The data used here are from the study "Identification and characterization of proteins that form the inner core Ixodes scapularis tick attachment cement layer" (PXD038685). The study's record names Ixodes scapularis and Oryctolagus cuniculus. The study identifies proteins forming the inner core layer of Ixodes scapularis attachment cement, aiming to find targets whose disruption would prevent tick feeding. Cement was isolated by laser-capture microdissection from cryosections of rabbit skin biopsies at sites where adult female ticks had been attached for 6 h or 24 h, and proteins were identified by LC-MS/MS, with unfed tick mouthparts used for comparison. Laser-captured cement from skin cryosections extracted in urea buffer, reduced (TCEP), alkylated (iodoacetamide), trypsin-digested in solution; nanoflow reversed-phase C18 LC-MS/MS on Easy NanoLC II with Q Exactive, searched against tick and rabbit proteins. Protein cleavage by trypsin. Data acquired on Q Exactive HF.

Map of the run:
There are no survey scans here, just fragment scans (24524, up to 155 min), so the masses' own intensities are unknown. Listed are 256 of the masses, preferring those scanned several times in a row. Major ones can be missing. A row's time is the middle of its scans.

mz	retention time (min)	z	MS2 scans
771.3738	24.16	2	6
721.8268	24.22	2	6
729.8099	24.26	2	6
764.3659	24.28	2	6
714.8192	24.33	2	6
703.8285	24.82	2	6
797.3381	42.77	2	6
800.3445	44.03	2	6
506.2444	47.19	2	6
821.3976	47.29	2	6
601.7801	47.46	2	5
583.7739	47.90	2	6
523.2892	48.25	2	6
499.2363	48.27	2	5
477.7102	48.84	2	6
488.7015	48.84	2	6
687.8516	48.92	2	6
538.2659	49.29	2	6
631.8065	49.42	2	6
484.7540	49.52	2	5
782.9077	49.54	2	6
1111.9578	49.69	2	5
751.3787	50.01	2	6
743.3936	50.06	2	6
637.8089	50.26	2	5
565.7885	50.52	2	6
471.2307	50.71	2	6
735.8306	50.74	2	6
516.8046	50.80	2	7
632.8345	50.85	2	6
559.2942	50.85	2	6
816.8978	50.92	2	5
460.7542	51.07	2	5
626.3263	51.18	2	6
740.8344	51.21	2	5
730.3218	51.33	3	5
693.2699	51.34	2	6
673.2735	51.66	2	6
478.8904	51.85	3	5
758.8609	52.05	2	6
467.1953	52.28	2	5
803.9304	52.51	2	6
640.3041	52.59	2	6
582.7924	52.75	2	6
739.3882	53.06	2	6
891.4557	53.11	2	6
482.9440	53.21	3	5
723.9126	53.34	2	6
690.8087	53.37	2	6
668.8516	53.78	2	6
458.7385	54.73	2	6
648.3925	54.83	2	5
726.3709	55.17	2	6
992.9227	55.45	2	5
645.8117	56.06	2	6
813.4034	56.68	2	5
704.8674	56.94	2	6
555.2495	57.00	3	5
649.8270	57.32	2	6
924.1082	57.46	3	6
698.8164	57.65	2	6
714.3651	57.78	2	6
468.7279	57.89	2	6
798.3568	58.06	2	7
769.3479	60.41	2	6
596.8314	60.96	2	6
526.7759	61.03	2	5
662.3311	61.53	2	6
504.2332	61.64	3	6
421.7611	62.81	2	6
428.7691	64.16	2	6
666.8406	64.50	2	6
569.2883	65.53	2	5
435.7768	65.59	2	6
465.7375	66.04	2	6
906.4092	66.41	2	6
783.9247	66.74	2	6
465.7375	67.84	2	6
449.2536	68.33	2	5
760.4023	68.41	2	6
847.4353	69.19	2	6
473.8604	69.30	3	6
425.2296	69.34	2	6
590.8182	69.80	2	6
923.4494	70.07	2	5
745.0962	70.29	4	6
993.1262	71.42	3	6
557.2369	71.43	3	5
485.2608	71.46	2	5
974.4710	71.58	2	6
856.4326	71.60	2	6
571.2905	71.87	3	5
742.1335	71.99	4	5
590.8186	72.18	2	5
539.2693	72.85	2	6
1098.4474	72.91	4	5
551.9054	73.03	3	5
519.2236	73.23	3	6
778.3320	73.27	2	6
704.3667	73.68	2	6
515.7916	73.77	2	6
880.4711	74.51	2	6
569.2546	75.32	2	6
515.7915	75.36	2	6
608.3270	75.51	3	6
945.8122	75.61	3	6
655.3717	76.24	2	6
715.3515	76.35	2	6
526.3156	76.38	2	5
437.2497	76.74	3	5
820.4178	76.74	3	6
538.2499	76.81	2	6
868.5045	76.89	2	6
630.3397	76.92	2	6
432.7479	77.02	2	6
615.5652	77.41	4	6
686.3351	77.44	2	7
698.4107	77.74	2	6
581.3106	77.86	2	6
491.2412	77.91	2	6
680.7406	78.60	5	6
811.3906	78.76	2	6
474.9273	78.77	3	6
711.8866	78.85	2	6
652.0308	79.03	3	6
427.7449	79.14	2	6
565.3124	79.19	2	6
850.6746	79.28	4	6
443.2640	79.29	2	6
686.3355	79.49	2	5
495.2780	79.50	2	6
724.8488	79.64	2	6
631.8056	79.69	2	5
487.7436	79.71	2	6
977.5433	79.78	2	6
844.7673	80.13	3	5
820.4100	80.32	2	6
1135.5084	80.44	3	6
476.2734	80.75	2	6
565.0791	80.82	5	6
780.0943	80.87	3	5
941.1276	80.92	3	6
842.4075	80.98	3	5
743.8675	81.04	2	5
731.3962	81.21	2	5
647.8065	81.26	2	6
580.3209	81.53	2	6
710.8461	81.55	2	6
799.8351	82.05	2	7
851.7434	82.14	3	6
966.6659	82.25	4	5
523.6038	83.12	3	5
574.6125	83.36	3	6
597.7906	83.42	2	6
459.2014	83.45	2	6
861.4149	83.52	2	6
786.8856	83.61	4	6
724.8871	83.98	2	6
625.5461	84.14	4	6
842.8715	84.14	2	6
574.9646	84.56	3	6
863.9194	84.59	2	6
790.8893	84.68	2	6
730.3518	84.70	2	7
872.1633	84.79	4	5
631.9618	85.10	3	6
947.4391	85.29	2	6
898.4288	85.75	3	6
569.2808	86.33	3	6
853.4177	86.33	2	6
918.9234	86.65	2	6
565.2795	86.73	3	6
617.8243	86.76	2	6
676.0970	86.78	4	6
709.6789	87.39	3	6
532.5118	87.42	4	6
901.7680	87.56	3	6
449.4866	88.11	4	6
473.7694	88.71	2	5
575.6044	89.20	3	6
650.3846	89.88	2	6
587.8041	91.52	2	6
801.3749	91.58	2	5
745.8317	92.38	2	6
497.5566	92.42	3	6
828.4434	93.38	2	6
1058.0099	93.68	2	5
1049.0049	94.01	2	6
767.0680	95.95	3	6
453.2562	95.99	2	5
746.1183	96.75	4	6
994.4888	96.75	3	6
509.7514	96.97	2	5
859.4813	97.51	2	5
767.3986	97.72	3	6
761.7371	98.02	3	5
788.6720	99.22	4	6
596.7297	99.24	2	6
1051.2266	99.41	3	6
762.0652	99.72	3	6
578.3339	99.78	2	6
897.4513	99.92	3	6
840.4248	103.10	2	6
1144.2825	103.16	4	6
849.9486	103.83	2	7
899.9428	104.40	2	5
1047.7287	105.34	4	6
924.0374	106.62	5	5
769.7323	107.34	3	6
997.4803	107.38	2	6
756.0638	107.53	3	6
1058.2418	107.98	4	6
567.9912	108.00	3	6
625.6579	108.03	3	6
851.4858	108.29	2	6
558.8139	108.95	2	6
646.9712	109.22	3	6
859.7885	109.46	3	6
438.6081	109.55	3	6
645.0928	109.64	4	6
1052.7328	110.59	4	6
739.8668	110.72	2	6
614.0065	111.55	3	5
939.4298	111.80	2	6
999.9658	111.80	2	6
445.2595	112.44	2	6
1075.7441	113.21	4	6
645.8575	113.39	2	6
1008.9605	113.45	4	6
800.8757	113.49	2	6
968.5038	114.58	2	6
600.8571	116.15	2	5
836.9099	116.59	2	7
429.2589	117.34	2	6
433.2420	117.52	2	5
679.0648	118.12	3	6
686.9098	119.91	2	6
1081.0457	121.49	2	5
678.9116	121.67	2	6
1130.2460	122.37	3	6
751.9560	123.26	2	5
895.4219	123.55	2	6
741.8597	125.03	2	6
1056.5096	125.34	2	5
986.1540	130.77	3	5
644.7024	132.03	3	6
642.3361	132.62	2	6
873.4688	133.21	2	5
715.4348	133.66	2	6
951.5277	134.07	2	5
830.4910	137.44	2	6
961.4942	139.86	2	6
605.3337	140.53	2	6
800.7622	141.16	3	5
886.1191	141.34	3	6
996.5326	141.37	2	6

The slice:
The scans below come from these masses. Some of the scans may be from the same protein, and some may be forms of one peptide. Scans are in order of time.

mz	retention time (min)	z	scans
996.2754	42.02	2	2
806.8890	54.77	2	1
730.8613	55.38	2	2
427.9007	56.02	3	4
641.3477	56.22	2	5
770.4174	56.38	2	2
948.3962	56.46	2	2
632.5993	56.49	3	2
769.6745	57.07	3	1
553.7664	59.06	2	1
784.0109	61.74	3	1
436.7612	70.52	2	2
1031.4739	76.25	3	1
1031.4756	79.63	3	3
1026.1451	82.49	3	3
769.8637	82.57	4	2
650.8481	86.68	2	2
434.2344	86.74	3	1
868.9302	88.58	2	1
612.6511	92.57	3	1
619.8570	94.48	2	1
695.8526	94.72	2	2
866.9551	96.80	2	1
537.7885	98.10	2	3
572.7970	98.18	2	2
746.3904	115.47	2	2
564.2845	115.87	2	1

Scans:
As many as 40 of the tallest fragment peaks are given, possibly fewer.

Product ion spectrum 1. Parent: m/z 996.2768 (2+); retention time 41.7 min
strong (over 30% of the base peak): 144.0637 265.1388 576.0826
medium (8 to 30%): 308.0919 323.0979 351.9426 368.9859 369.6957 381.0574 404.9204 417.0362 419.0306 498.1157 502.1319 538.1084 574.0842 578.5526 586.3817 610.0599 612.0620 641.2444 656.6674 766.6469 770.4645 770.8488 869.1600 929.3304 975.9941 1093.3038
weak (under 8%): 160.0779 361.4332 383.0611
Peaks accounted for: no ion series assigned
ID: no peptide assigned

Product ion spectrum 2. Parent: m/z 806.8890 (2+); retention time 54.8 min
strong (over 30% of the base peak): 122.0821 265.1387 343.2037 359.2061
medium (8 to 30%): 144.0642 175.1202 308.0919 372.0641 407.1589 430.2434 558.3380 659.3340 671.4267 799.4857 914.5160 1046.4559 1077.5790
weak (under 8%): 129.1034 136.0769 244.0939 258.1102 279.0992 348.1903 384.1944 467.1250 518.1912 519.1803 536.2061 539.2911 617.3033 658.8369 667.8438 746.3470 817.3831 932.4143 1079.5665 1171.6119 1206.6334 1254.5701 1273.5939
Peaks accounted for:
| m/z | ion |
|---|---|
| 359.2061 | y3 |
| 430.2434 | y4 |
| 558.3380 | y5 |
| 1077.5790 | y9 |
| 799.4857 | y7 |
| 914.5160 | y8 |
| 659.3340 | y11-NH3^2 |
| 175.1202 | y1 |
| 407.1589 | b3 |
| 671.4267 | y6 |
| 136.0769 | imm(Y) |
| 1206.6334 | y10 |
| 536.2061 | b4 |
| 667.8438 | y11^2 |
| 258.1102 | internal-QE |
| 279.0992 | b2 |
| 1254.5701 | b10 |
| 518.1912 | b4-H2O |
| 244.0939 | internal-DQ |
| 519.1803 | b4-NH3 |
| 539.2911 | y9^2 |
| 658.8369 | y11-H2O^2 |
ID: YDQEYDQIKAPSR
How sure: 99%
From: Putative two thyropin protein (A0A4D5RB06)

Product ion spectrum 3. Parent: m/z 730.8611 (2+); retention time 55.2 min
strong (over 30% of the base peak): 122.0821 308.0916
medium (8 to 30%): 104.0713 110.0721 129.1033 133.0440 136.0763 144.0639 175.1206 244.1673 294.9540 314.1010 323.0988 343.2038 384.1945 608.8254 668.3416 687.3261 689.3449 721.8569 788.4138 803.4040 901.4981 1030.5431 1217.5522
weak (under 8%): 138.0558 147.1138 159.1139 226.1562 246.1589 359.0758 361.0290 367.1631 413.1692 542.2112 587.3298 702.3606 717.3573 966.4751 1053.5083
Peaks accounted for:
| m/z | ion |
|---|---|
| 244.1673 | y2 |
| 133.0440 | imm(C(cam)) |
| 1030.5431 | y8 |
| 608.8254 | y10^2 |
| 689.3449 | y5 |
| 788.4138 | y6 |
| 901.4981 | y7 |
| 129.1033 | y1-H2O |
| 1217.5522 | b10 |
| 721.8569 | precursor-H2O^2 |
| 314.1010 | b3-H2O |
| 226.1562 | y2-H2O |
| 413.1692 | b4-H2O |
| 147.1138 | y1 |
| 542.2112 | b5-H2O |
ID: EDSVELVC[+57.0215]REPK
How sure: 99%
From: Putative rna-binding protein musashi (A0A4D5S7B1)

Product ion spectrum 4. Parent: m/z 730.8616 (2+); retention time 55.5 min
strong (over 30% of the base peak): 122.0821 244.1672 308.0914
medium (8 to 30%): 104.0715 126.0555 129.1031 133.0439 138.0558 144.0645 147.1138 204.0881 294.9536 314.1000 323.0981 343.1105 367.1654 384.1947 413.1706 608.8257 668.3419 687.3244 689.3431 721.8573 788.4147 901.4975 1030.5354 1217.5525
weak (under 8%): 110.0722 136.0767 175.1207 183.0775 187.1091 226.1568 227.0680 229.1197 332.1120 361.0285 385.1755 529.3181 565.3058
Same precursor as scan 3 and at about the same time. Shared peaks include scan 3's b10, y1, y2, y5, y6, y7, y8 and y10^2.
Peaks accounted for:
| m/z | ion |
|---|---|
| 244.1672 | y2 |
| 721.8573 | precursor-H2O^2 |
| 133.0439 | imm(C(cam)) |
| 1030.5354 | y8 |
| 689.3431 | y5 |
| 788.4147 | y6 |
| 1217.5525 | b10 |
| 901.4975 | y7 |
| 129.1031 | y1-H2O |
| 608.8257 | y10^2 |
| 314.1000 | b3-H2O |
| 147.1138 | y1 |
| 413.1706 | b4-H2O |
| 529.3181 | y4 |
| 226.1568 | y2-H2O |
| 565.3058 | y9^2 |
| 227.0680 | b2-H2O |
| 332.1120 | b3 |
ID: EDSVELVC[+57.0215]REPK
How sure: 99%
From: Putative rna-binding protein musashi (A0A4D5S7B1)

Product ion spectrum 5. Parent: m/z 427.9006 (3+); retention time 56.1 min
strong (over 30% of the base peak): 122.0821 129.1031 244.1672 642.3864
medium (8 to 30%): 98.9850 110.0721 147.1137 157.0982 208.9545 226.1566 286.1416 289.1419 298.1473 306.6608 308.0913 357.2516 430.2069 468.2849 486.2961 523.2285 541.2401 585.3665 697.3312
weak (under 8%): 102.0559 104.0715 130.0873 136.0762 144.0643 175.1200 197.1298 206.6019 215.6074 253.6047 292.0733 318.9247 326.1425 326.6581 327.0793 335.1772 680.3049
Peaks accounted for:
| m/z | ion |
|---|---|
| 244.1672 | y2 |
| 129.1031 | y1-H2O |
| 642.3864 | y6 |
| 486.2961 | y4 |
| 541.2401 | b5 |
| 226.1566 | y2-H2O |
| 523.2285 | b5-H2O |
| 157.0982 | internal-VG |
| 147.1137 | y1 |
| 110.0721 | imm(H) |
| 468.2849 | y4-H2O |
| 585.3665 | y5 |
| 286.1416 | internal-GVE |
| 697.3312 | b7 |
| 357.2516 | y3 |
| 130.0873 | y1-NH3 |
| 680.3049 | b7-NH3 |
| 102.0559 | imm(E) |
ID: STHSQVGVEIPK
How sure: 99%
From: Putative two thyropin protein (A0A4D5RB06)

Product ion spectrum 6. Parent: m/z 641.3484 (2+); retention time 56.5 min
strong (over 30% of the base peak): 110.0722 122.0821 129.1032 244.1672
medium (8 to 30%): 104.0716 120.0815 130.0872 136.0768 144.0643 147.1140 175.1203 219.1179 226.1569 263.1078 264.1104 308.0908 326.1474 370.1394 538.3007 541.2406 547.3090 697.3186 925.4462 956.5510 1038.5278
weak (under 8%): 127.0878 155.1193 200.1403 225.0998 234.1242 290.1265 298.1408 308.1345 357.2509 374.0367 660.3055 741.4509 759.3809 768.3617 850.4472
The same neutral mass as scan 5, at another charge and at about the same time. Shared peaks include scan 5's b5, b7, y1, y2 and y3.
Peaks accounted for:
| m/z | ion |
|---|---|
| 244.1672 | y2 |
| 129.1032 | y1-H2O |
| 110.0722 | imm(H) |
| 226.1569 | y2-H2O |
| 147.1140 | y1 |
| 547.3090 | y10^2 |
| 1038.5278 | b10 |
| 925.4462 | b9 |
| 956.5510 | y9 |
| 538.3007 | y10-H2O^2 |
| 130.0872 | y1-NH3 |
| 697.3186 | b7 |
| 541.2406 | b5 |
| 326.1474 | b3 |
| 225.0998 | internal-HS |
| 308.1345 | b3-H2O |
| 741.4509 | y7 |
| 357.2509 | y3 |
ID: STHSQVGVEIPK
How sure: 99%
From: Putative two thyropin protein (A0A4D5RB06)

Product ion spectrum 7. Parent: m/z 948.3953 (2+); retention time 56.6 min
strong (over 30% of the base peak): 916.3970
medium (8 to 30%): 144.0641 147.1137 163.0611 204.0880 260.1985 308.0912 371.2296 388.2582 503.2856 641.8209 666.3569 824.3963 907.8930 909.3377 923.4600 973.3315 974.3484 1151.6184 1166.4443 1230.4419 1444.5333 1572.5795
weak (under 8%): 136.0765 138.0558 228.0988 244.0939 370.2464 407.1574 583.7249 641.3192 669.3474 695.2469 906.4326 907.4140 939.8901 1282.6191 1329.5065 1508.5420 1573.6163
Peaks accounted for:
| m/z | ion |
|---|---|
| 916.3970 | precursor-CH4SO^2 |
| 909.3377 | b7-CH4SO |
| 1444.5333 | b11-CH4SO |
| 371.2296 | y3-NH3 |
| 1166.4443 | b9-CH4SO |
| 260.1985 | y2 |
| 923.4600 | y7 |
| 1230.4419 | b9 |
| 666.3569 | y5 |
| 973.3315 | b7 |
| 388.2582 | y3 |
| 147.1137 | y1 |
| 503.2856 | y4 |
| 370.2464 | y3-H2O |
| 136.0765 | imm(Y) |
| 1329.5065 | b10-CH4SO |
| 695.2469 | b5 |
| 906.4326 | y7-NH3 |
| 407.1574 | internal-YDQ |
| 1508.5420 | b11 |
| 939.8901 | precursor-NH3^2 |
ID: RM[+15.9949]C[+57.0215]AC[+57.0215]YDQEYDQIK
How sure: 99%
From: Putative two thyropin protein (A0A4D5RB06)

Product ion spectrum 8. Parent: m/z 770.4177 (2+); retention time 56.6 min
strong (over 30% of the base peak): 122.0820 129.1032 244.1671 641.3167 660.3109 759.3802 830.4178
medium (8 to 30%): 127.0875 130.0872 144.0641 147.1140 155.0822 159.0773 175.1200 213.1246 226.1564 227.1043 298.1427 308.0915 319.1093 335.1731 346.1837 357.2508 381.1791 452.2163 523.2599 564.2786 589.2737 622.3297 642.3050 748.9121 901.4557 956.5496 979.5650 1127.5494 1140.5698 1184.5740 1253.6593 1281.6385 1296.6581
Peaks accounted for:
| m/z | ion |
|---|---|
| 244.1671 | y2 |
| 129.1032 | y1-H2O |
| 226.1564 | y2-H2O |
| 147.1140 | y1 |
| 357.2508 | y3 |
| 1296.6581 | b12 |
| 130.0872 | y1-NH3 |
| 956.5496 | y9 |
ID: SK[+43.0058]STHSQVGVEIPK
How sure: 20%
Close rivals: [+43.0058]-SKSTHSQVGVEIPK (confidence 15%)
From: Putative two thyropin protein (A0A4D5RB06), if the peptide is right

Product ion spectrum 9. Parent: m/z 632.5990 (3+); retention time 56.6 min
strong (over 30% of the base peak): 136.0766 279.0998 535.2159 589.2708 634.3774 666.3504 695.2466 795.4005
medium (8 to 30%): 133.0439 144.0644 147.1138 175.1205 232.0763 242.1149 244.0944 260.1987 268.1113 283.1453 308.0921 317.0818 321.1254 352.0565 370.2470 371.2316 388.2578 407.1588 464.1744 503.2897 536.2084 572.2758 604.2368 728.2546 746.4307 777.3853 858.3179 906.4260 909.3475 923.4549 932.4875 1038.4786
The same neutral mass as scan 7, at another charge and at about the same time. The peaks in common include that scan's b5, y1, y2, y3, y4, y5 and y7.
Peaks accounted for:
| m/z | ion |
|---|---|
| 136.0766 | imm(Y) |
| 695.2466 | b5 |
| 666.3504 | y5 |
| 535.2159 | b4 |
| 279.0998 | internal-YD |
| 795.4005 | y6 |
| 906.4260 | y7-NH3 |
| 133.0439 | imm(C(cam)) |
| 503.2897 | y4 |
| 147.1138 | y1 |
| 464.1744 | b3 |
| 144.0644 | b2-NH3^2 |
| 232.0763 | internal-C[+57.0215]A |
| 407.1588 | internal-YDQ |
| 244.0944 | internal-DQ |
| 1038.4786 | y8 |
| 260.1987 | y2 |
| 858.3179 | b6 |
| 923.4549 | y7 |
| 371.2316 | y3-NH3 |
| 388.2578 | y3 |
| 370.2470 | y3-H2O |
| 268.1113 | b4^2 |
| 777.3853 | y6-H2O |
ID: RM[+15.9949]C[+57.0215]AC[+57.0215]YDQEYDQIK
How sure: 99%
From: Putative two thyropin protein (A0A4D5RB06)

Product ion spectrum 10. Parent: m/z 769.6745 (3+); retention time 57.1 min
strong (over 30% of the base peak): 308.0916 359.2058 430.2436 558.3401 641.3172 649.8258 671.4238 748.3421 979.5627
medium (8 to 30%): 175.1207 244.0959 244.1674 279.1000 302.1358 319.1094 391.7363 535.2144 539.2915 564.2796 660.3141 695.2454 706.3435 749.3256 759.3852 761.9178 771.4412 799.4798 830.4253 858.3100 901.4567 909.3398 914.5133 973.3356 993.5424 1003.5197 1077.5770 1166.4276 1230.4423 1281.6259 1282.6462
Compared with scan 7, the neutral mass is about 411.23 Da heavier. The peaks in common include scan 7's b5, b7 and b9. Shifted by that mass: scan 7's y1 to 558.3401 (y5 here), y2 to 671.4238 (y6 here), y3 to 799.4798 (y7 here), y4 to 914.5133 (y8 here), y5 to 1077.5770 (y9 here).
Peaks accounted for:
| m/z | ion |
|---|---|
| 748.3421 | precursor-CH4SO^3 |
| 558.3401 | y5 |
| 430.2436 | y4 |
| 359.2058 | y3 |
| 671.4238 | y6 |
| 1077.5770 | y9 |
| 914.5133 | y8 |
| 909.3398 | b7-CH4SO |
| 799.4798 | y7 |
| 695.2454 | b5 |
| 858.3100 | b6 |
| 973.3356 | b7 |
| 1230.4423 | b9 |
| 175.1207 | y1 |
| 535.2144 | b4 |
| 391.7363 | y7-NH3^2 |
| 539.2915 | y9^2 |
ID: RM[+15.9949]C[+57.0215]AC[+57.0215]YDQEYDQIKAPSR
How sure: 99%
From: Putative two thyropin protein (A0A4D5RB06)

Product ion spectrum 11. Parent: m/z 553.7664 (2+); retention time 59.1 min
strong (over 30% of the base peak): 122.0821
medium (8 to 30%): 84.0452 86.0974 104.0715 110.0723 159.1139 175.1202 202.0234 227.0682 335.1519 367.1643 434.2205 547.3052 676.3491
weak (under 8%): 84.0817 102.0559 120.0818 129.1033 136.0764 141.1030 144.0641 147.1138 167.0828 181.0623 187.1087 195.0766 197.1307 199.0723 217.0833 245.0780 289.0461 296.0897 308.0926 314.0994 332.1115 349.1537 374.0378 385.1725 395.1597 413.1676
Compared with scan 3, the neutral mass is about 354.19 Da lighter. Moved by the same mass: scan 3's y5 to 335.1519 (y2 here), y6 to 434.2205 (y3 here), y7 to 547.3052 (y4 here), y8 to 676.3491 (y5 here).
Peaks accounted for:
| m/z | ion |
|---|---|
| 434.2205 | y3 |
| 86.0974 | imm(L/I) |
| 547.3052 | y4 |
| 175.1202 | y1 |
| 676.3491 | y5 |
| 335.1519 | y2 |
| 227.0682 | b2-H2O |
| 84.0452 | imm(E-H2O) |
| 314.0994 | b3-H2O |
| 102.0559 | a1 |
| 245.0780 | b2 |
| 413.1676 | b4-H2O |
| 332.1115 | b3 |
| 217.0833 | a2 |
ID: EDSVELVC[+57.0215]R
How sure: 99%
From: Putative rna-binding protein musashi (A0A4D5S7B1)

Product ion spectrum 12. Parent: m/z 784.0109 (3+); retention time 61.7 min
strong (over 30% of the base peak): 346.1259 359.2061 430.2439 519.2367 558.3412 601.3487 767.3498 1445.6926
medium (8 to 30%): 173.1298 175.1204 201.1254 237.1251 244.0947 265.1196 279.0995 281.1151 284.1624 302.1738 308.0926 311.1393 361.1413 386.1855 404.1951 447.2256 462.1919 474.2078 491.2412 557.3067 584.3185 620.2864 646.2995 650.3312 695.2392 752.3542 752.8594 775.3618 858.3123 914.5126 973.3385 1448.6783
Peaks accounted for:
| m/z | ion |
|---|---|
| 430.2439 | y4 |
| 359.2061 | y3 |
| 601.3487 | y5 |
| 175.1204 | y1 |
| 973.3385 | b7 |
| 858.3123 | b6 |
| 584.3185 | y5-NH3 |
ID: RM[+15.9949]C[+57.0215]AC[+57.0215]YDQEYDQIK[+43.0058]APSR
How sure: 25%
From: Putative two thyropin protein (A0A4D5RB06), if the peptide is right

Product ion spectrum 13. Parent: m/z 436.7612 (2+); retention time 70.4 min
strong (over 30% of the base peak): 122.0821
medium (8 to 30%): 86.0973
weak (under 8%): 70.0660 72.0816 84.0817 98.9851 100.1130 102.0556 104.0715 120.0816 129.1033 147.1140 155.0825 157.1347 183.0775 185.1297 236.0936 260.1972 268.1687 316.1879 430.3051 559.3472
Peaks accounted for:
| m/z | ion |
|---|---|
| 86.0973 | imm(L/I) |
| 129.1033 | y1-H2O |
| 430.3051 | y4 |
| 147.1140 | y1 |
| 72.0816 | imm(V) |
| 84.0817 | imm(K-NH3) |
| 559.3472 | y5 |
| 260.1972 | y2 |
| 183.0775 | b2-H2O |
| 102.0556 | a1 |
ID: EAIEAVLK
How sure: 80%
From: Putative rna-binding protein musashi (A0A4D5S7B1), if the peptide is right

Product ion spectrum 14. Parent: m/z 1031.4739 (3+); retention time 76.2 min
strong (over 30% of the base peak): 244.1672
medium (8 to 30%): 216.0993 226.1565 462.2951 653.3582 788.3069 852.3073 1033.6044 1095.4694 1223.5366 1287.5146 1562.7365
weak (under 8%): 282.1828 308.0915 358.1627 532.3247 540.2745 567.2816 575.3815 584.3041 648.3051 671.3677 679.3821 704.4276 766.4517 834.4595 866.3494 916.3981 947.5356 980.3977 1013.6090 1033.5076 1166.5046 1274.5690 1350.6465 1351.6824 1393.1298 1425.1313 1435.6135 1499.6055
Peaks accounted for:
| m/z | ion |
|---|---|
| 244.1672 | y2 |
| 226.1565 | y2-H2O |
| 216.0993 | b2 |
| 1095.4694 | y9 |
| 1562.7365 | b14 |
| 1425.1313 | b25^2 |
| 1350.6465 | b12 |
| 282.1828 | internal-PLA |
| 834.4595 | b8 |
| 947.5356 | b9 |
| 980.3977 | y8-H2O |
| 648.3051 | internal-PDGSYK |
| 584.3041 | b6 |
| 567.2816 | b6-NH3 |
| 679.3821 | b7-H2O |
| 532.3247 | internal-PLAIH |
ID: NTSPLAIHIEC[+57.0215]NPDGSYKPM[+15.9949]QC[+57.0215]FGDPK
How sure: 90%
From: Putative two thyropin protein (A0A4D5RB06)

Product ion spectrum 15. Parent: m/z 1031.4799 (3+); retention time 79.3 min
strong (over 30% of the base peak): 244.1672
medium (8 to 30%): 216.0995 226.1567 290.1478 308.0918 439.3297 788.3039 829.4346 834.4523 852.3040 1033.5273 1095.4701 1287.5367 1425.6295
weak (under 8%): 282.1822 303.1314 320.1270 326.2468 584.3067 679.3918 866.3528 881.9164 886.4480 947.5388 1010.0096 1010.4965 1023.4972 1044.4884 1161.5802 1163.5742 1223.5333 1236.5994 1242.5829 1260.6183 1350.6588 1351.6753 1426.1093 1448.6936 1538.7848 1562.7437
The same precursor as scan 14, but 3 min later. Recurring here: scan 14's b2, b6, b8, b9, b12, b14, y2 and y9.
Peaks accounted for:
| m/z | ion |
|---|---|
| 244.1672 | y2 |
| 226.1567 | y2-H2O |
| 216.0995 | b2 |
| 1095.4701 | y9 |
| 834.4523 | b8 |
| 303.1314 | b3 |
| 282.1822 | internal-PLA |
| 1562.7437 | b14 |
| 320.1270 | internal-FGD |
| 1236.5994 | b11 |
| 947.5388 | b9 |
| 584.3067 | b6 |
| 1350.6588 | b12 |
ID: NTSPLAIHIEC[+57.0215]NPDGSYKPM[+15.9949]QC[+57.0215]FGDPK
How sure: 90%
From: Putative two thyropin protein (A0A4D5RB06)

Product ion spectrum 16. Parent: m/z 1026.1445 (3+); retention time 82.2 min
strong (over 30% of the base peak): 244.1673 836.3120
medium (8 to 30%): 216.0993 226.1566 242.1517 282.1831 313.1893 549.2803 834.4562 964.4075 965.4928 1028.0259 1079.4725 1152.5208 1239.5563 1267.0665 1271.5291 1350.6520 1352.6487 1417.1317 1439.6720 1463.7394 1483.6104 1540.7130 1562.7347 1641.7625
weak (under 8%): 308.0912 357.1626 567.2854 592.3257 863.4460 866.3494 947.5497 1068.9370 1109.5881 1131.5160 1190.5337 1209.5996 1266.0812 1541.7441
Against scan 14, this peptide measures about 15.99 Da lighter. The peaks in common include scan 14's b2, b8, b9, b12, b14 and y2. Shifted by that mass, divided by the ion's charge: scan 14's b25^2 to 1417.1317, y9 to 1079.4725.
Peaks accounted for:
| m/z | ion |
|---|---|
| 244.1673 | y2 |
| 1079.4725 | y9 |
| 216.0993 | b2 |
| 226.1566 | y2-H2O |
| 1439.6720 | y12-H2O |
| 964.4075 | y8-H2O |
| 1417.1317 | b25^2 |
| 1350.6520 | b12 |
| 834.4562 | b8 |
| 282.1831 | internal-PLA |
| 1562.7347 | b14 |
| 1190.5337 | y20^2 |
| 567.2854 | b6-NH3 |
| 947.5497 | b9 |
| 357.1626 | internal-PMQ |
ID: NTSPLAIHIEC[+57.0215]NPDGSYKPMQC[+57.0215]FGDPK
How sure: 90%
From: Putative two thyropin protein (A0A4D5RB06)

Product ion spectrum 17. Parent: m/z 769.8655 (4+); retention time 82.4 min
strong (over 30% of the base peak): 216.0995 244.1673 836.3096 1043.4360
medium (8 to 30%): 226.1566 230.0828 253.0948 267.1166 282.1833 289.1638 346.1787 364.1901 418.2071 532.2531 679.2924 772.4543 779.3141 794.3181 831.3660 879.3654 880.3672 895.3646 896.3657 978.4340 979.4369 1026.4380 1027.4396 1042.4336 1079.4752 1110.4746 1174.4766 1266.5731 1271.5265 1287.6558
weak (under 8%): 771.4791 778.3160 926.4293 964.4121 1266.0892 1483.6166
Same neutral mass as scan 16, in a different charge state and at about the same time. Shared peaks include scan 16's b2, y2 and y9.
Peaks accounted for:
| m/z | ion |
|---|---|
| 244.1673 | y2 |
| 216.0995 | b2 |
| 1079.4752 | y9 |
| 226.1566 | y2-H2O |
| 282.1833 | internal-PLA |
| 964.4121 | y8-H2O |
| 926.4293 | b17-H2O^2 |
ID: NTSPLAIHIEC[+57.0215]NPDGSYKPMQC[+57.0215]FGDPK
How sure: 60%
From: Putative two thyropin protein (A0A4D5RB06), if the peptide is right
Probable second peptide in the scan: LSYM[+15.9949]FTDMNEGGR [z=2] - y3 289.1638, y4 418.2071, y7 778.3160, y8 879.3654, y9 1026.4380

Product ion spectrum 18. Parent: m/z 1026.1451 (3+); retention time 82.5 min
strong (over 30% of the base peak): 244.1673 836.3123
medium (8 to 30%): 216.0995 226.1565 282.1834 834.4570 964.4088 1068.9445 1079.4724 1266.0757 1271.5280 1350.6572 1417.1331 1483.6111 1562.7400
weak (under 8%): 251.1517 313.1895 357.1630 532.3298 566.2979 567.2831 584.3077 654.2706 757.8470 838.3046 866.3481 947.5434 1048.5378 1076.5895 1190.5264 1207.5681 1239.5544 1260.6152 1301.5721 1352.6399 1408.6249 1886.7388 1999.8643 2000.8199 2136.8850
Same precursor as scan 16 and at about the same time. The peaks in common include that scan's b8, b9, b12, b14, b25^2, y2, y9 and y20^2.
Peaks accounted for:
| m/z | ion |
|---|---|
| 244.1673 | y2 |
| 1079.4724 | y9 |
| 216.0995 | b2 |
| 226.1565 | y2-H2O |
| 1417.1331 | b25^2 |
| 964.4088 | y8-H2O |
| 834.4570 | b8 |
| 1350.6572 | b12 |
| 1562.7400 | b14 |
| 282.1834 | internal-PLA |
| 947.5434 | b9 |
| 1408.6249 | b25-NH3^2 |
| 567.2831 | b6-NH3 |
| 584.3077 | b6 |
| 757.8470 | y13^2 |
| 1076.5895 | b10 |
| 1190.5264 | y20^2 |
| 566.2979 | b6-H2O |
| 357.1630 | internal-PMQ |
| 251.1517 | internal-IH |
| 1207.5681 | y10 |
| 532.3298 | internal-PLAIH |
ID: NTSPLAIHIEC[+57.0215]NPDGSYKPMQC[+57.0215]FGDPK
How sure: 90%
From: Putative two thyropin protein (A0A4D5RB06)

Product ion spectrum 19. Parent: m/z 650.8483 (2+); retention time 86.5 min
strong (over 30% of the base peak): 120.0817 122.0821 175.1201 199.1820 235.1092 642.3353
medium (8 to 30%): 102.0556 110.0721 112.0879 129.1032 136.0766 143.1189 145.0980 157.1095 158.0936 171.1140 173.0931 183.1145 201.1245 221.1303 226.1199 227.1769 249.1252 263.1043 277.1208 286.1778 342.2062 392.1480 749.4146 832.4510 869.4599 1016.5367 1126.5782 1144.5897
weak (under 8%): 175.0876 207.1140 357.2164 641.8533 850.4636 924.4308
Peaks accounted for:
| m/z | ion |
|---|---|
| 120.0817 | imm(F) |
| 642.3353 | precursor-NH3^2 |
| 175.1201 | y1 |
| 157.1095 | y1-H2O |
| 1144.5897 | y9 |
| 1126.5782 | b9 |
| 749.4146 | b6 |
| 1016.5367 | y8 |
| 102.0556 | imm(E) |
| 832.4510 | b7-H2O |
| 158.0936 | y1-NH3 |
| 112.0879 | imm(R-NH3) |
| 869.4599 | y7 |
| 850.4636 | b7 |
ID: RQFAFVTFER
How sure: 99%
From: Putative rna-binding protein musashi (A0A4D5S7B1)

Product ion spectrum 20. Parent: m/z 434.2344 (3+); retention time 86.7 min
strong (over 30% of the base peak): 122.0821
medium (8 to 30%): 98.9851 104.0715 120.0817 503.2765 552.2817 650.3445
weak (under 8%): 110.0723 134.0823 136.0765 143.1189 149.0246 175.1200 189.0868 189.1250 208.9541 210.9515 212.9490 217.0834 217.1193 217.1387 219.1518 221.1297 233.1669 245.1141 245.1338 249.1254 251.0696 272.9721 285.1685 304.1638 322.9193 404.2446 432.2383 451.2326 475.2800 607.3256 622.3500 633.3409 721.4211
Peaks accounted for:
| m/z | ion |
|---|---|
| 120.0817 | imm(F) |
| 552.2817 | y4 |
| 650.3445 | b5 |
| 503.2765 | b4 |
| 451.2326 | y3 |
| 432.2383 | b3 |
| 175.1200 | y1 |
| 622.3500 | a5 |
| 475.2800 | a4 |
| 304.1638 | y2 |
| 285.1685 | b2 |
| 134.0823 | b2-H2O^2 |
| 633.3409 | y5-H2O |
| 404.2446 | a3 |
ID: RQFAFVTFER
How sure: 99%
From: Putative rna-binding protein musashi (A0A4D5S7B1)

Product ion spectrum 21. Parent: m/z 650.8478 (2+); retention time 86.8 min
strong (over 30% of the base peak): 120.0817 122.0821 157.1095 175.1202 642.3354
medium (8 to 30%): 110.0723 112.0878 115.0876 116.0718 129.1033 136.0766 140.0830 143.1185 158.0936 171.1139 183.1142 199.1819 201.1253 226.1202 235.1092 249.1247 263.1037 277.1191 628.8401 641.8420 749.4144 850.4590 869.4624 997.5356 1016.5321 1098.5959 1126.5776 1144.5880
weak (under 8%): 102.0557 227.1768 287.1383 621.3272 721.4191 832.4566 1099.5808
Same precursor as scan 19 and at about the same time. Shared peaks include scan 19's b6, b7, b9, y1, y7, y8 and y9.
Peaks accounted for:
| m/z | ion |
|---|---|
| 642.3354 | precursor-NH3^2 |
| 175.1202 | y1 |
| 120.0817 | imm(F) |
| 157.1095 | y1-H2O |
| 1144.5880 | y9 |
| 1126.5776 | b9 |
| 1016.5321 | y8 |
| 749.4144 | b6 |
| 850.4590 | b7 |
| 112.0878 | imm(R-NH3) |
| 249.1247 | internal-TF |
| 158.0936 | y1-NH3 |
| 641.8420 | precursor-H2O^2 |
| 183.1142 | internal-VT-H2O |
| 277.1191 | internal-FE |
| 201.1253 | internal-VT |
| 869.4624 | y7 |
| 997.5356 | b8 |
| 287.1383 | y2-NH3 |
| 102.0557 | imm(E) |
| 832.4566 | b7-H2O |
| 721.4191 | a6 |
ID: RQFAFVTFER
How sure: 99%
From: Putative rna-binding protein musashi (A0A4D5S7B1)

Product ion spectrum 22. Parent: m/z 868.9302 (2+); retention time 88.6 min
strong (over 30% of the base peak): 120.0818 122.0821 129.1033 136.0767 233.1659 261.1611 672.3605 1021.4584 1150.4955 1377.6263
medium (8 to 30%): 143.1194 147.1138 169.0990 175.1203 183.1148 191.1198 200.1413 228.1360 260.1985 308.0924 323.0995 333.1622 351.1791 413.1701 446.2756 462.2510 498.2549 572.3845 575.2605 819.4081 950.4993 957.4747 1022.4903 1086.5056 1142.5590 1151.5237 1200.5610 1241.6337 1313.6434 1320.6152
Peaks accounted for:
| m/z | ion |
|---|---|
| 261.1611 | b2 |
| 233.1659 | a2 |
| 120.0818 | imm(F) |
| 672.3605 | y6 |
| 129.1033 | y1-H2O |
| 1021.4584 | y9 |
| 1150.4955 | y10 |
| 1377.6263 | y13 |
| 260.1985 | y2 |
| 1086.5056 | y10-CH4SO |
| 147.1138 | y1 |
| 228.1360 | internal-GGL |
| 1320.6152 | y12 |
| 413.1701 | internal-PEAD |
ID: IFVGGLESDM[+15.9949]PEADIK
How sure: 99%
From: Putative rna-binding protein musashi (A0A4D5S7B1)

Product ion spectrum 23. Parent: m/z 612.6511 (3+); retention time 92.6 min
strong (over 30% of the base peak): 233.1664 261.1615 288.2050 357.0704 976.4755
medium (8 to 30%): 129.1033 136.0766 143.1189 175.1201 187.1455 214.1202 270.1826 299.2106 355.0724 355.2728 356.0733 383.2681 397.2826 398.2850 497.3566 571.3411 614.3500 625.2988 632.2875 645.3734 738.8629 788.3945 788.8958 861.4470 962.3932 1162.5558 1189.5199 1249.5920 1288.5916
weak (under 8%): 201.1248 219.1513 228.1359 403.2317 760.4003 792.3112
Peaks accounted for:
| m/z | ion |
|---|---|
| 233.1664 | a2 |
| 288.2050 | y2 |
| 261.1615 | b2 |
| 976.4755 | y8 |
| 1249.5920 | y10 |
| 861.4470 | y7 |
| 738.8629 | y13^2 |
| 788.8958 | y14^2 isotope |
| 175.1201 | y1 |
| 625.2988 | y10^2 |
| 788.3945 | y14^2 |
| 1162.5558 | y9 |
| 645.3734 | y5 |
| 214.1202 | internal-VGG |
| 1288.5916 | b12-NH3 |
| 760.4003 | y6 |
| 403.2317 | y3 |
| 228.1359 | internal-GGI |
| 201.1248 | internal-IS |
ID: LFVGGISWDTDNKDLR
How sure: 99%
From: Putative rna-binding protein musashi (A0A4D5S7B1)

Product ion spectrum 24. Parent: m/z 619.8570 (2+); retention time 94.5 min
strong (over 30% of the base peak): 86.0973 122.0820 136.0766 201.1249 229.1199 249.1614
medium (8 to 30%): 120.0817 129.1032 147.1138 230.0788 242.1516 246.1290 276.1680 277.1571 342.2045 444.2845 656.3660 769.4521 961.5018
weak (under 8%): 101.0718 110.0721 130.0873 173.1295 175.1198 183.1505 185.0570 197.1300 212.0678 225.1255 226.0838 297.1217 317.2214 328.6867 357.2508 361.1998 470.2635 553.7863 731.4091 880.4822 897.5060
Peaks accounted for:
| m/z | ion |
|---|---|
| 86.0973 | imm(L/I) |
| 201.1249 | a2 |
| 229.1199 | b2 |
| 656.3660 | y6 |
| 242.1516 | internal-IQ |
| 129.1032 | y1-H2O |
| 444.2845 | y4 |
| 769.4521 | y7 |
| 342.2045 | b3 |
| 147.1138 | y1 |
| 961.5018 | b9-H2O |
| 130.0873 | y1-NH3 |
| 880.4822 | y8-NH3 |
| 357.2508 | y3 |
| 897.5060 | y8 |
| 101.0718 | imm(Q) |
| 470.2635 | b4 |
| 328.6867 | y6^2 |
ID: DLIQLPDSPLK
How sure: 99%
From: Ubiquitin carboxyl-terminal hydrolase (A0A4D5RE01)

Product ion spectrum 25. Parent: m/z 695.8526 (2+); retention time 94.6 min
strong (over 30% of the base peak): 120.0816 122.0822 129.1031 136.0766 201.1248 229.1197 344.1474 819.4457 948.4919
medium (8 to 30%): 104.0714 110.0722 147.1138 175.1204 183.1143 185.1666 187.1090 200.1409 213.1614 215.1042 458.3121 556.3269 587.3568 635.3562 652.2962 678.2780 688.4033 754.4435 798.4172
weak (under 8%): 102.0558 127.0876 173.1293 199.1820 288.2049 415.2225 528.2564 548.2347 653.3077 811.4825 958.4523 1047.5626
Peaks accounted for:
| m/z | ion |
|---|---|
| 201.1248 | a2 |
| 344.1474 | b3 |
| 229.1197 | b2 |
| 175.1204 | y1 |
| 458.3121 | y4 |
| 102.0558 | imm(E) |
| 1047.5626 | y9 |
ID: DLDELM[+15.9949]EAVLAR
How sure: 25%
From: Epithelial sodium channel subunit beta (SCNN1B, O97742, Oryctolagus cuniculus), if the peptide is right

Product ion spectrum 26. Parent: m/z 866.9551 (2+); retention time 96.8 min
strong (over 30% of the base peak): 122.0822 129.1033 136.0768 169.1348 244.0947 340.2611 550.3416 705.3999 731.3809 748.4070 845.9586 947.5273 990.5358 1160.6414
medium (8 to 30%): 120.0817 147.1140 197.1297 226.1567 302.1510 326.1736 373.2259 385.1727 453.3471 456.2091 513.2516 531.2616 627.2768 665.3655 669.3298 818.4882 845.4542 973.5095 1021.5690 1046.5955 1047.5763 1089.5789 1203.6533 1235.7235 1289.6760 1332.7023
Peaks accounted for: no ion series assigned
ID: no peptide assigned

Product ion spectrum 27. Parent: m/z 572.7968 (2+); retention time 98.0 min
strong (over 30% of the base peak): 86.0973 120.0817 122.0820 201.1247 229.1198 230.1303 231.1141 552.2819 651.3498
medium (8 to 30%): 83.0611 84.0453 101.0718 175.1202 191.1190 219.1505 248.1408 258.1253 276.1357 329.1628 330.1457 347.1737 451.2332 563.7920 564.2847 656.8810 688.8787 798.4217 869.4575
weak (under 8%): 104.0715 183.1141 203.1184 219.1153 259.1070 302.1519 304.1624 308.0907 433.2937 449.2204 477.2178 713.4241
Against scan 20, the neutral mass is about 156.10 Da lighter. Recurring here: scan 20's y1, y2, y3 and y4. Moved by the same mass: that scan's b3 to 276.1357 (b2 here), b4 to 347.1737 (b3 here).
Peaks accounted for:
| m/z | ion |
|---|---|
| 201.1247 | internal-VT |
| 120.0817 | imm(F) |
| 552.2819 | y4 |
| 651.3498 | y5 |
| 869.4575 | y7 |
| 258.1253 | b2-H2O |
| 248.1408 | a2 |
| 175.1202 | y1 |
| 563.7920 | precursor-H2O^2 |
| 798.4217 | y6 |
| 330.1457 | b3-NH3 |
| 329.1628 | b3-H2O |
| 564.2847 | precursor-NH3^2 |
| 451.2332 | y3 |
| 84.0453 | imm(E-H2O) |
| 347.1737 | b3 |
| 191.1190 | internal-FA-CO |
| 276.1357 | b2 |
| 101.0718 | a1 |
| 259.1070 | b2-NH3 |
| 183.1141 | internal-VT-H2O |
| 477.2178 | b4-NH3 |
| 219.1153 | internal-FA |
| 304.1624 | y2 |
ID: QFAFVTFER
How sure: 99%
From: Putative rna-binding protein musashi (A0A4D5S7B1)

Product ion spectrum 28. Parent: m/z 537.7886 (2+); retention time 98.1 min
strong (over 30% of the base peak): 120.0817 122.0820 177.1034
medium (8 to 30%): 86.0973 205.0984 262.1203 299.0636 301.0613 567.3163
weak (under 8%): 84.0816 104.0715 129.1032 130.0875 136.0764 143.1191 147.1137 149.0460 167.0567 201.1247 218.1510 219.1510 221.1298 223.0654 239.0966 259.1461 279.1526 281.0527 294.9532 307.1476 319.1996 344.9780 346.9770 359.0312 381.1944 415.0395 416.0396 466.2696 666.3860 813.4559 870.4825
Peaks accounted for:
| m/z | ion |
|---|---|
| 177.1034 | a2 |
| 120.0817 | imm(F) |
| 205.0984 | b2 |
| 262.1203 | b3 |
| 567.3163 | y5 |
| 666.3860 | y6 |
| 147.1137 | y1 |
| 129.1032 | y1-H2O |
| 319.1996 | y3 |
| 84.0816 | imm(K-NH3) |
| 870.4825 | y8 |
| 218.1510 | y2 |
| 466.2696 | y4 |
| 130.0875 | y1-NH3 |
| 201.1247 | y2-NH3 |
| 813.4559 | y7 |
ID: GFGFVTFTAK
How sure: 99%
From: Putative rna-binding protein musashi (A0A4D5S7B1)

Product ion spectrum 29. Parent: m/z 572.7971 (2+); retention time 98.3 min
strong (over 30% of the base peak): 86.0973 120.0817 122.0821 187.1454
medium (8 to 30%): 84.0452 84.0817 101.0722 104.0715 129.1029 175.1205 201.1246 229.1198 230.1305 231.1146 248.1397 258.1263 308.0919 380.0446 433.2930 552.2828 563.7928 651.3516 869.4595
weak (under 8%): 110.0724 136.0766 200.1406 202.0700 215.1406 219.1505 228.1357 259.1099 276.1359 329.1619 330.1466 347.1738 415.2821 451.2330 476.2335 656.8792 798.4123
The same precursor as scan 27 and at about the same time. Recurring here: scan 27's b2, b3, y1, y3, y4, y5 and y7.
Peaks accounted for:
| m/z | ion |
|---|---|
| 120.0817 | imm(F) |
| 552.2828 | y4 |
| 869.4595 | y7 |
| 651.3516 | y5 |
| 175.1205 | y1 |
| 248.1397 | a2 |
| 258.1263 | b2-H2O |
| 84.0452 | imm(E-H2O) |
| 563.7928 | precursor-H2O^2 |
| 101.0722 | a1 |
| 451.2330 | y3 |
| 330.1466 | b3-NH3 |
| 276.1359 | b2 |
| 347.1738 | b3 |
| 259.1099 | b2-NH3 |
| 329.1619 | b3-H2O |
| 476.2335 | b4-H2O |
ID: QFAFVTFER
How sure: 99%
From: Putative rna-binding protein musashi (A0A4D5S7B1)

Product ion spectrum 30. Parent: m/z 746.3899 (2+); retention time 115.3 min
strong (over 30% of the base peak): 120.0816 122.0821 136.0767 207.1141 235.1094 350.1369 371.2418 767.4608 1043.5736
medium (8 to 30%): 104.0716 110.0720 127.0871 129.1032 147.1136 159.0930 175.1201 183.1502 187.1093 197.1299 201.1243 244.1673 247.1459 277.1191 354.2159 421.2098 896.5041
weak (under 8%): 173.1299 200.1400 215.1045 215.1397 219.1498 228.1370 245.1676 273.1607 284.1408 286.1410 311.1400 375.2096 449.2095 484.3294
Peaks accounted for:
| m/z | ion |
|---|---|
| 767.4608 | y6 |
| 136.0767 | imm(Y) |
| 350.1369 | b3 |
| 120.0816 | imm(F) |
| 207.1141 | a2 |
| 235.1094 | b2 |
| 1043.5736 | y8 |
| 371.2418 | y3 |
| 187.1093 | internal-DV-CO |
| 421.2098 | a4 |
| 175.1201 | y1 |
| 896.5041 | y7 |
| 277.1191 | internal-FE |
| 247.1459 | internal-VF |
| 159.0930 | imm(W) |
| 354.2159 | y3-NH3 |
| 197.1299 | internal-PV |
| 484.3294 | y4 |
| 215.1045 | internal-DV |
| 449.2095 | b4 |
| 286.1410 | internal-ADV |
| 219.1498 | internal-VF-CO |
| 284.1408 | internal-PW |
ID: YADVFEPWLPVR
How sure: 99%
From: NADH:ubiquinone oxidoreductase, NDUFC2/B14.5B subunit, putative (8026414, B7P949)

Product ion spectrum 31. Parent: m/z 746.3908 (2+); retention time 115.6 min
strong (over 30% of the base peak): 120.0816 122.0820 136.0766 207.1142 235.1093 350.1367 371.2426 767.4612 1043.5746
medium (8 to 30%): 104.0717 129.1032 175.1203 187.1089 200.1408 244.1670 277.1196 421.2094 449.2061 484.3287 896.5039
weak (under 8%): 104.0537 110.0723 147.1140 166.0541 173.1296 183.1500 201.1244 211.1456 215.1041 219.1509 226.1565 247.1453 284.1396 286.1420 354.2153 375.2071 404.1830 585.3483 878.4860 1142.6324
Same precursor as scan 30 and at about the same time. The peaks in common include scan 30's b3, b4, y1, y3, y4, y6, y7 and y8.
Peaks accounted for:
| m/z | ion |
|---|---|
| 767.4612 | y6 |
| 136.0766 | imm(Y) |
| 350.1367 | b3 |
| 207.1142 | a2 |
| 120.0816 | imm(F) |
| 371.2426 | y3 |
| 1043.5746 | y8 |
| 235.1093 | b2 |
| 187.1089 | internal-DV-CO |
| 421.2094 | a4 |
| 896.5039 | y7 |
| 175.1203 | y1 |
| 277.1196 | internal-FE |
| 484.3287 | y4 |
| 449.2061 | b4 |
| 286.1420 | internal-ADV |
| 219.1509 | internal-VF-CO |
| 878.4860 | y7-H2O |
| 183.1500 | internal-LP-CO |
| 247.1453 | internal-VF |
| 354.2153 | y3-NH3 |
| 211.1456 | internal-LP |
| 215.1041 | internal-DV |
| 284.1396 | internal-PW |
ID: YADVFEPWLPVR
How sure: 99%
From: NADH:ubiquinone oxidoreductase, NDUFC2/B14.5B subunit, putative (8026414, B7P949)

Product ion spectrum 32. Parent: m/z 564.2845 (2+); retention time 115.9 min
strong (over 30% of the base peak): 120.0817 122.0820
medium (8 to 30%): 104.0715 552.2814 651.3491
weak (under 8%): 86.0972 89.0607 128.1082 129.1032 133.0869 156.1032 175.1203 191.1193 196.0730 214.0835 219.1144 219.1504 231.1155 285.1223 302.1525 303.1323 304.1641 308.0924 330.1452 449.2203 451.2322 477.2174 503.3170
Against scan 27, this peptide measures about 17.02 Da lighter. The peaks in common include scan 27's y1, y2, y3, y4 and y5. Moved by the same mass: scan 27's b3 to 330.1452.
Peaks accounted for:
| m/z | ion |
|---|---|
| 120.0817 | imm(F) |
| 552.2814 | y4 |
| 651.3491 | y5 |
| 175.1203 | y1 |
| 330.1452 | b3 |
| 451.2322 | y3 |
| 477.2174 | b4 |
| 302.1525 | a3 |
| 231.1155 | a2 |
| 304.1641 | y2 |
| 449.2203 | a4 |
ID: [-17.0265]-QFAFVTFER
How sure: 99%
From: Putative rna-binding protein musashi (A0A4D5S7B1)

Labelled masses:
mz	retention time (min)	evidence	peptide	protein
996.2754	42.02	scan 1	unknown	-
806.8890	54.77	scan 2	YDQEYDQIKAPSR	Putative two thyropin protein (A0A4D5RB06)
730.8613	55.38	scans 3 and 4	EDSVELVC[+57.0215]REPK	Putative rna-binding protein musashi (A0A4D5S7B1)
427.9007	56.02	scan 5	STHSQVGVEIPK	Putative two thyropin protein (A0A4D5RB06)
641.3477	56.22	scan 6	STHSQVGVEIPK	Putative two thyropin protein (A0A4D5RB06)
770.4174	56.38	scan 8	SK[+43.0058]STHSQVGVEIPK (only a guess)	Putative two thyropin protein (A0A4D5RB06), if the peptide is right
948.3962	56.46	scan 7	RM[+15.9949]C[+57.0215]AC[+57.0215]YDQEYDQIK	Putative two thyropin protein (A0A4D5RB06)
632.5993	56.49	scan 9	RM[+15.9949]C[+57.0215]AC[+57.0215]YDQEYDQIK	Putative two thyropin protein (A0A4D5RB06)
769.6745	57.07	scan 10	RM[+15.9949]C[+57.0215]AC[+57.0215]YDQEYDQIKAPSR	Putative two thyropin protein (A0A4D5RB06)
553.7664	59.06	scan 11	EDSVELVC[+57.0215]R	Putative rna-binding protein musashi (A0A4D5S7B1)
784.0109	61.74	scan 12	RM[+15.9949]C[+57.0215]AC[+57.0215]YDQEYDQIK[+43.0058]APSR (only a guess)	Putative two thyropin protein (A0A4D5RB06), if the peptide is right
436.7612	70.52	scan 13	EAIEAVLK (uncertain)	Putative rna-binding protein musashi (A0A4D5S7B1), if the peptide is right
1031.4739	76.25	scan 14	NTSPLAIHIEC[+57.0215]NPDGSYKPM[+15.9949]QC[+57.0215]FGDPK	Putative two thyropin protein (A0A4D5RB06)
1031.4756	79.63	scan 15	NTSPLAIHIEC[+57.0215]NPDGSYKPM[+15.9949]QC[+57.0215]FGDPK	Putative two thyropin protein (A0A4D5RB06)
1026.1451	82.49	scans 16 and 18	NTSPLAIHIEC[+57.0215]NPDGSYKPMQC[+57.0215]FGDPK	Putative two thyropin protein (A0A4D5RB06)
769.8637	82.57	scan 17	NTSPLAIHIEC[+57.0215]NPDGSYKPMQC[+57.0215]FGDPK (uncertain)	Putative two thyropin protein (A0A4D5RB06), if the peptide is right
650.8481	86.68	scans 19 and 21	RQFAFVTFER	Putative rna-binding protein musashi (A0A4D5S7B1)
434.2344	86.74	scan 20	RQFAFVTFER	Putative rna-binding protein musashi (A0A4D5S7B1)
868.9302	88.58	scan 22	IFVGGLESDM[+15.9949]PEADIK	Putative rna-binding protein musashi (A0A4D5S7B1)
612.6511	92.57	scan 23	LFVGGISWDTDNKDLR	Putative rna-binding protein musashi (A0A4D5S7B1)
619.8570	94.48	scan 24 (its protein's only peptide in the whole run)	DLIQLPDSPLK	Ubiquitin carboxyl-terminal hydrolase (A0A4D5RE01) (rests on one peptide)
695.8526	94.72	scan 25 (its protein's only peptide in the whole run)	DLDELM[+15.9949]EAVLAR (only a guess)	SCNN1B, if the peptide is right (rests on one peptide)
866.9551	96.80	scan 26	unknown	-
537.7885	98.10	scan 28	GFGFVTFTAK	Putative rna-binding protein musashi (A0A4D5S7B1)
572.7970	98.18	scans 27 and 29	QFAFVTFER	Putative rna-binding protein musashi (A0A4D5S7B1)
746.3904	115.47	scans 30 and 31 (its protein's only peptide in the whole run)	YADVFEPWLPVR	NADH:ubiquinone oxidoreductase, NDUFC2/B14.5B subunit, putative (B7P949) (rests on one peptide)
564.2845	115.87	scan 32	[-17.0265]-QFAFVTFER	Putative rna-binding protein musashi (A0A4D5S7B1)

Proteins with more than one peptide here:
- Scans 2, 5, 6, 7, 9, 10, 14, 15, 16 and 18: 5 peptides of Putative two thyropin protein (A0A4D5RB06). These scans cover residues 46-72, 76-93 and 110-121 of its 166 residues. Scans 8, 12 and 17 may belong here too.
- Scans 3, 4, 11, 19, 20, 21, 22, 23, 27, 28, 29 and 32: 7 peptides of Putative rna-binding protein musashi (A0A4D5S7B1). These scans cover residues 69-84, 109-118, 151-166 and 190-211 of its 357 residues. Scan 13 may belong here too.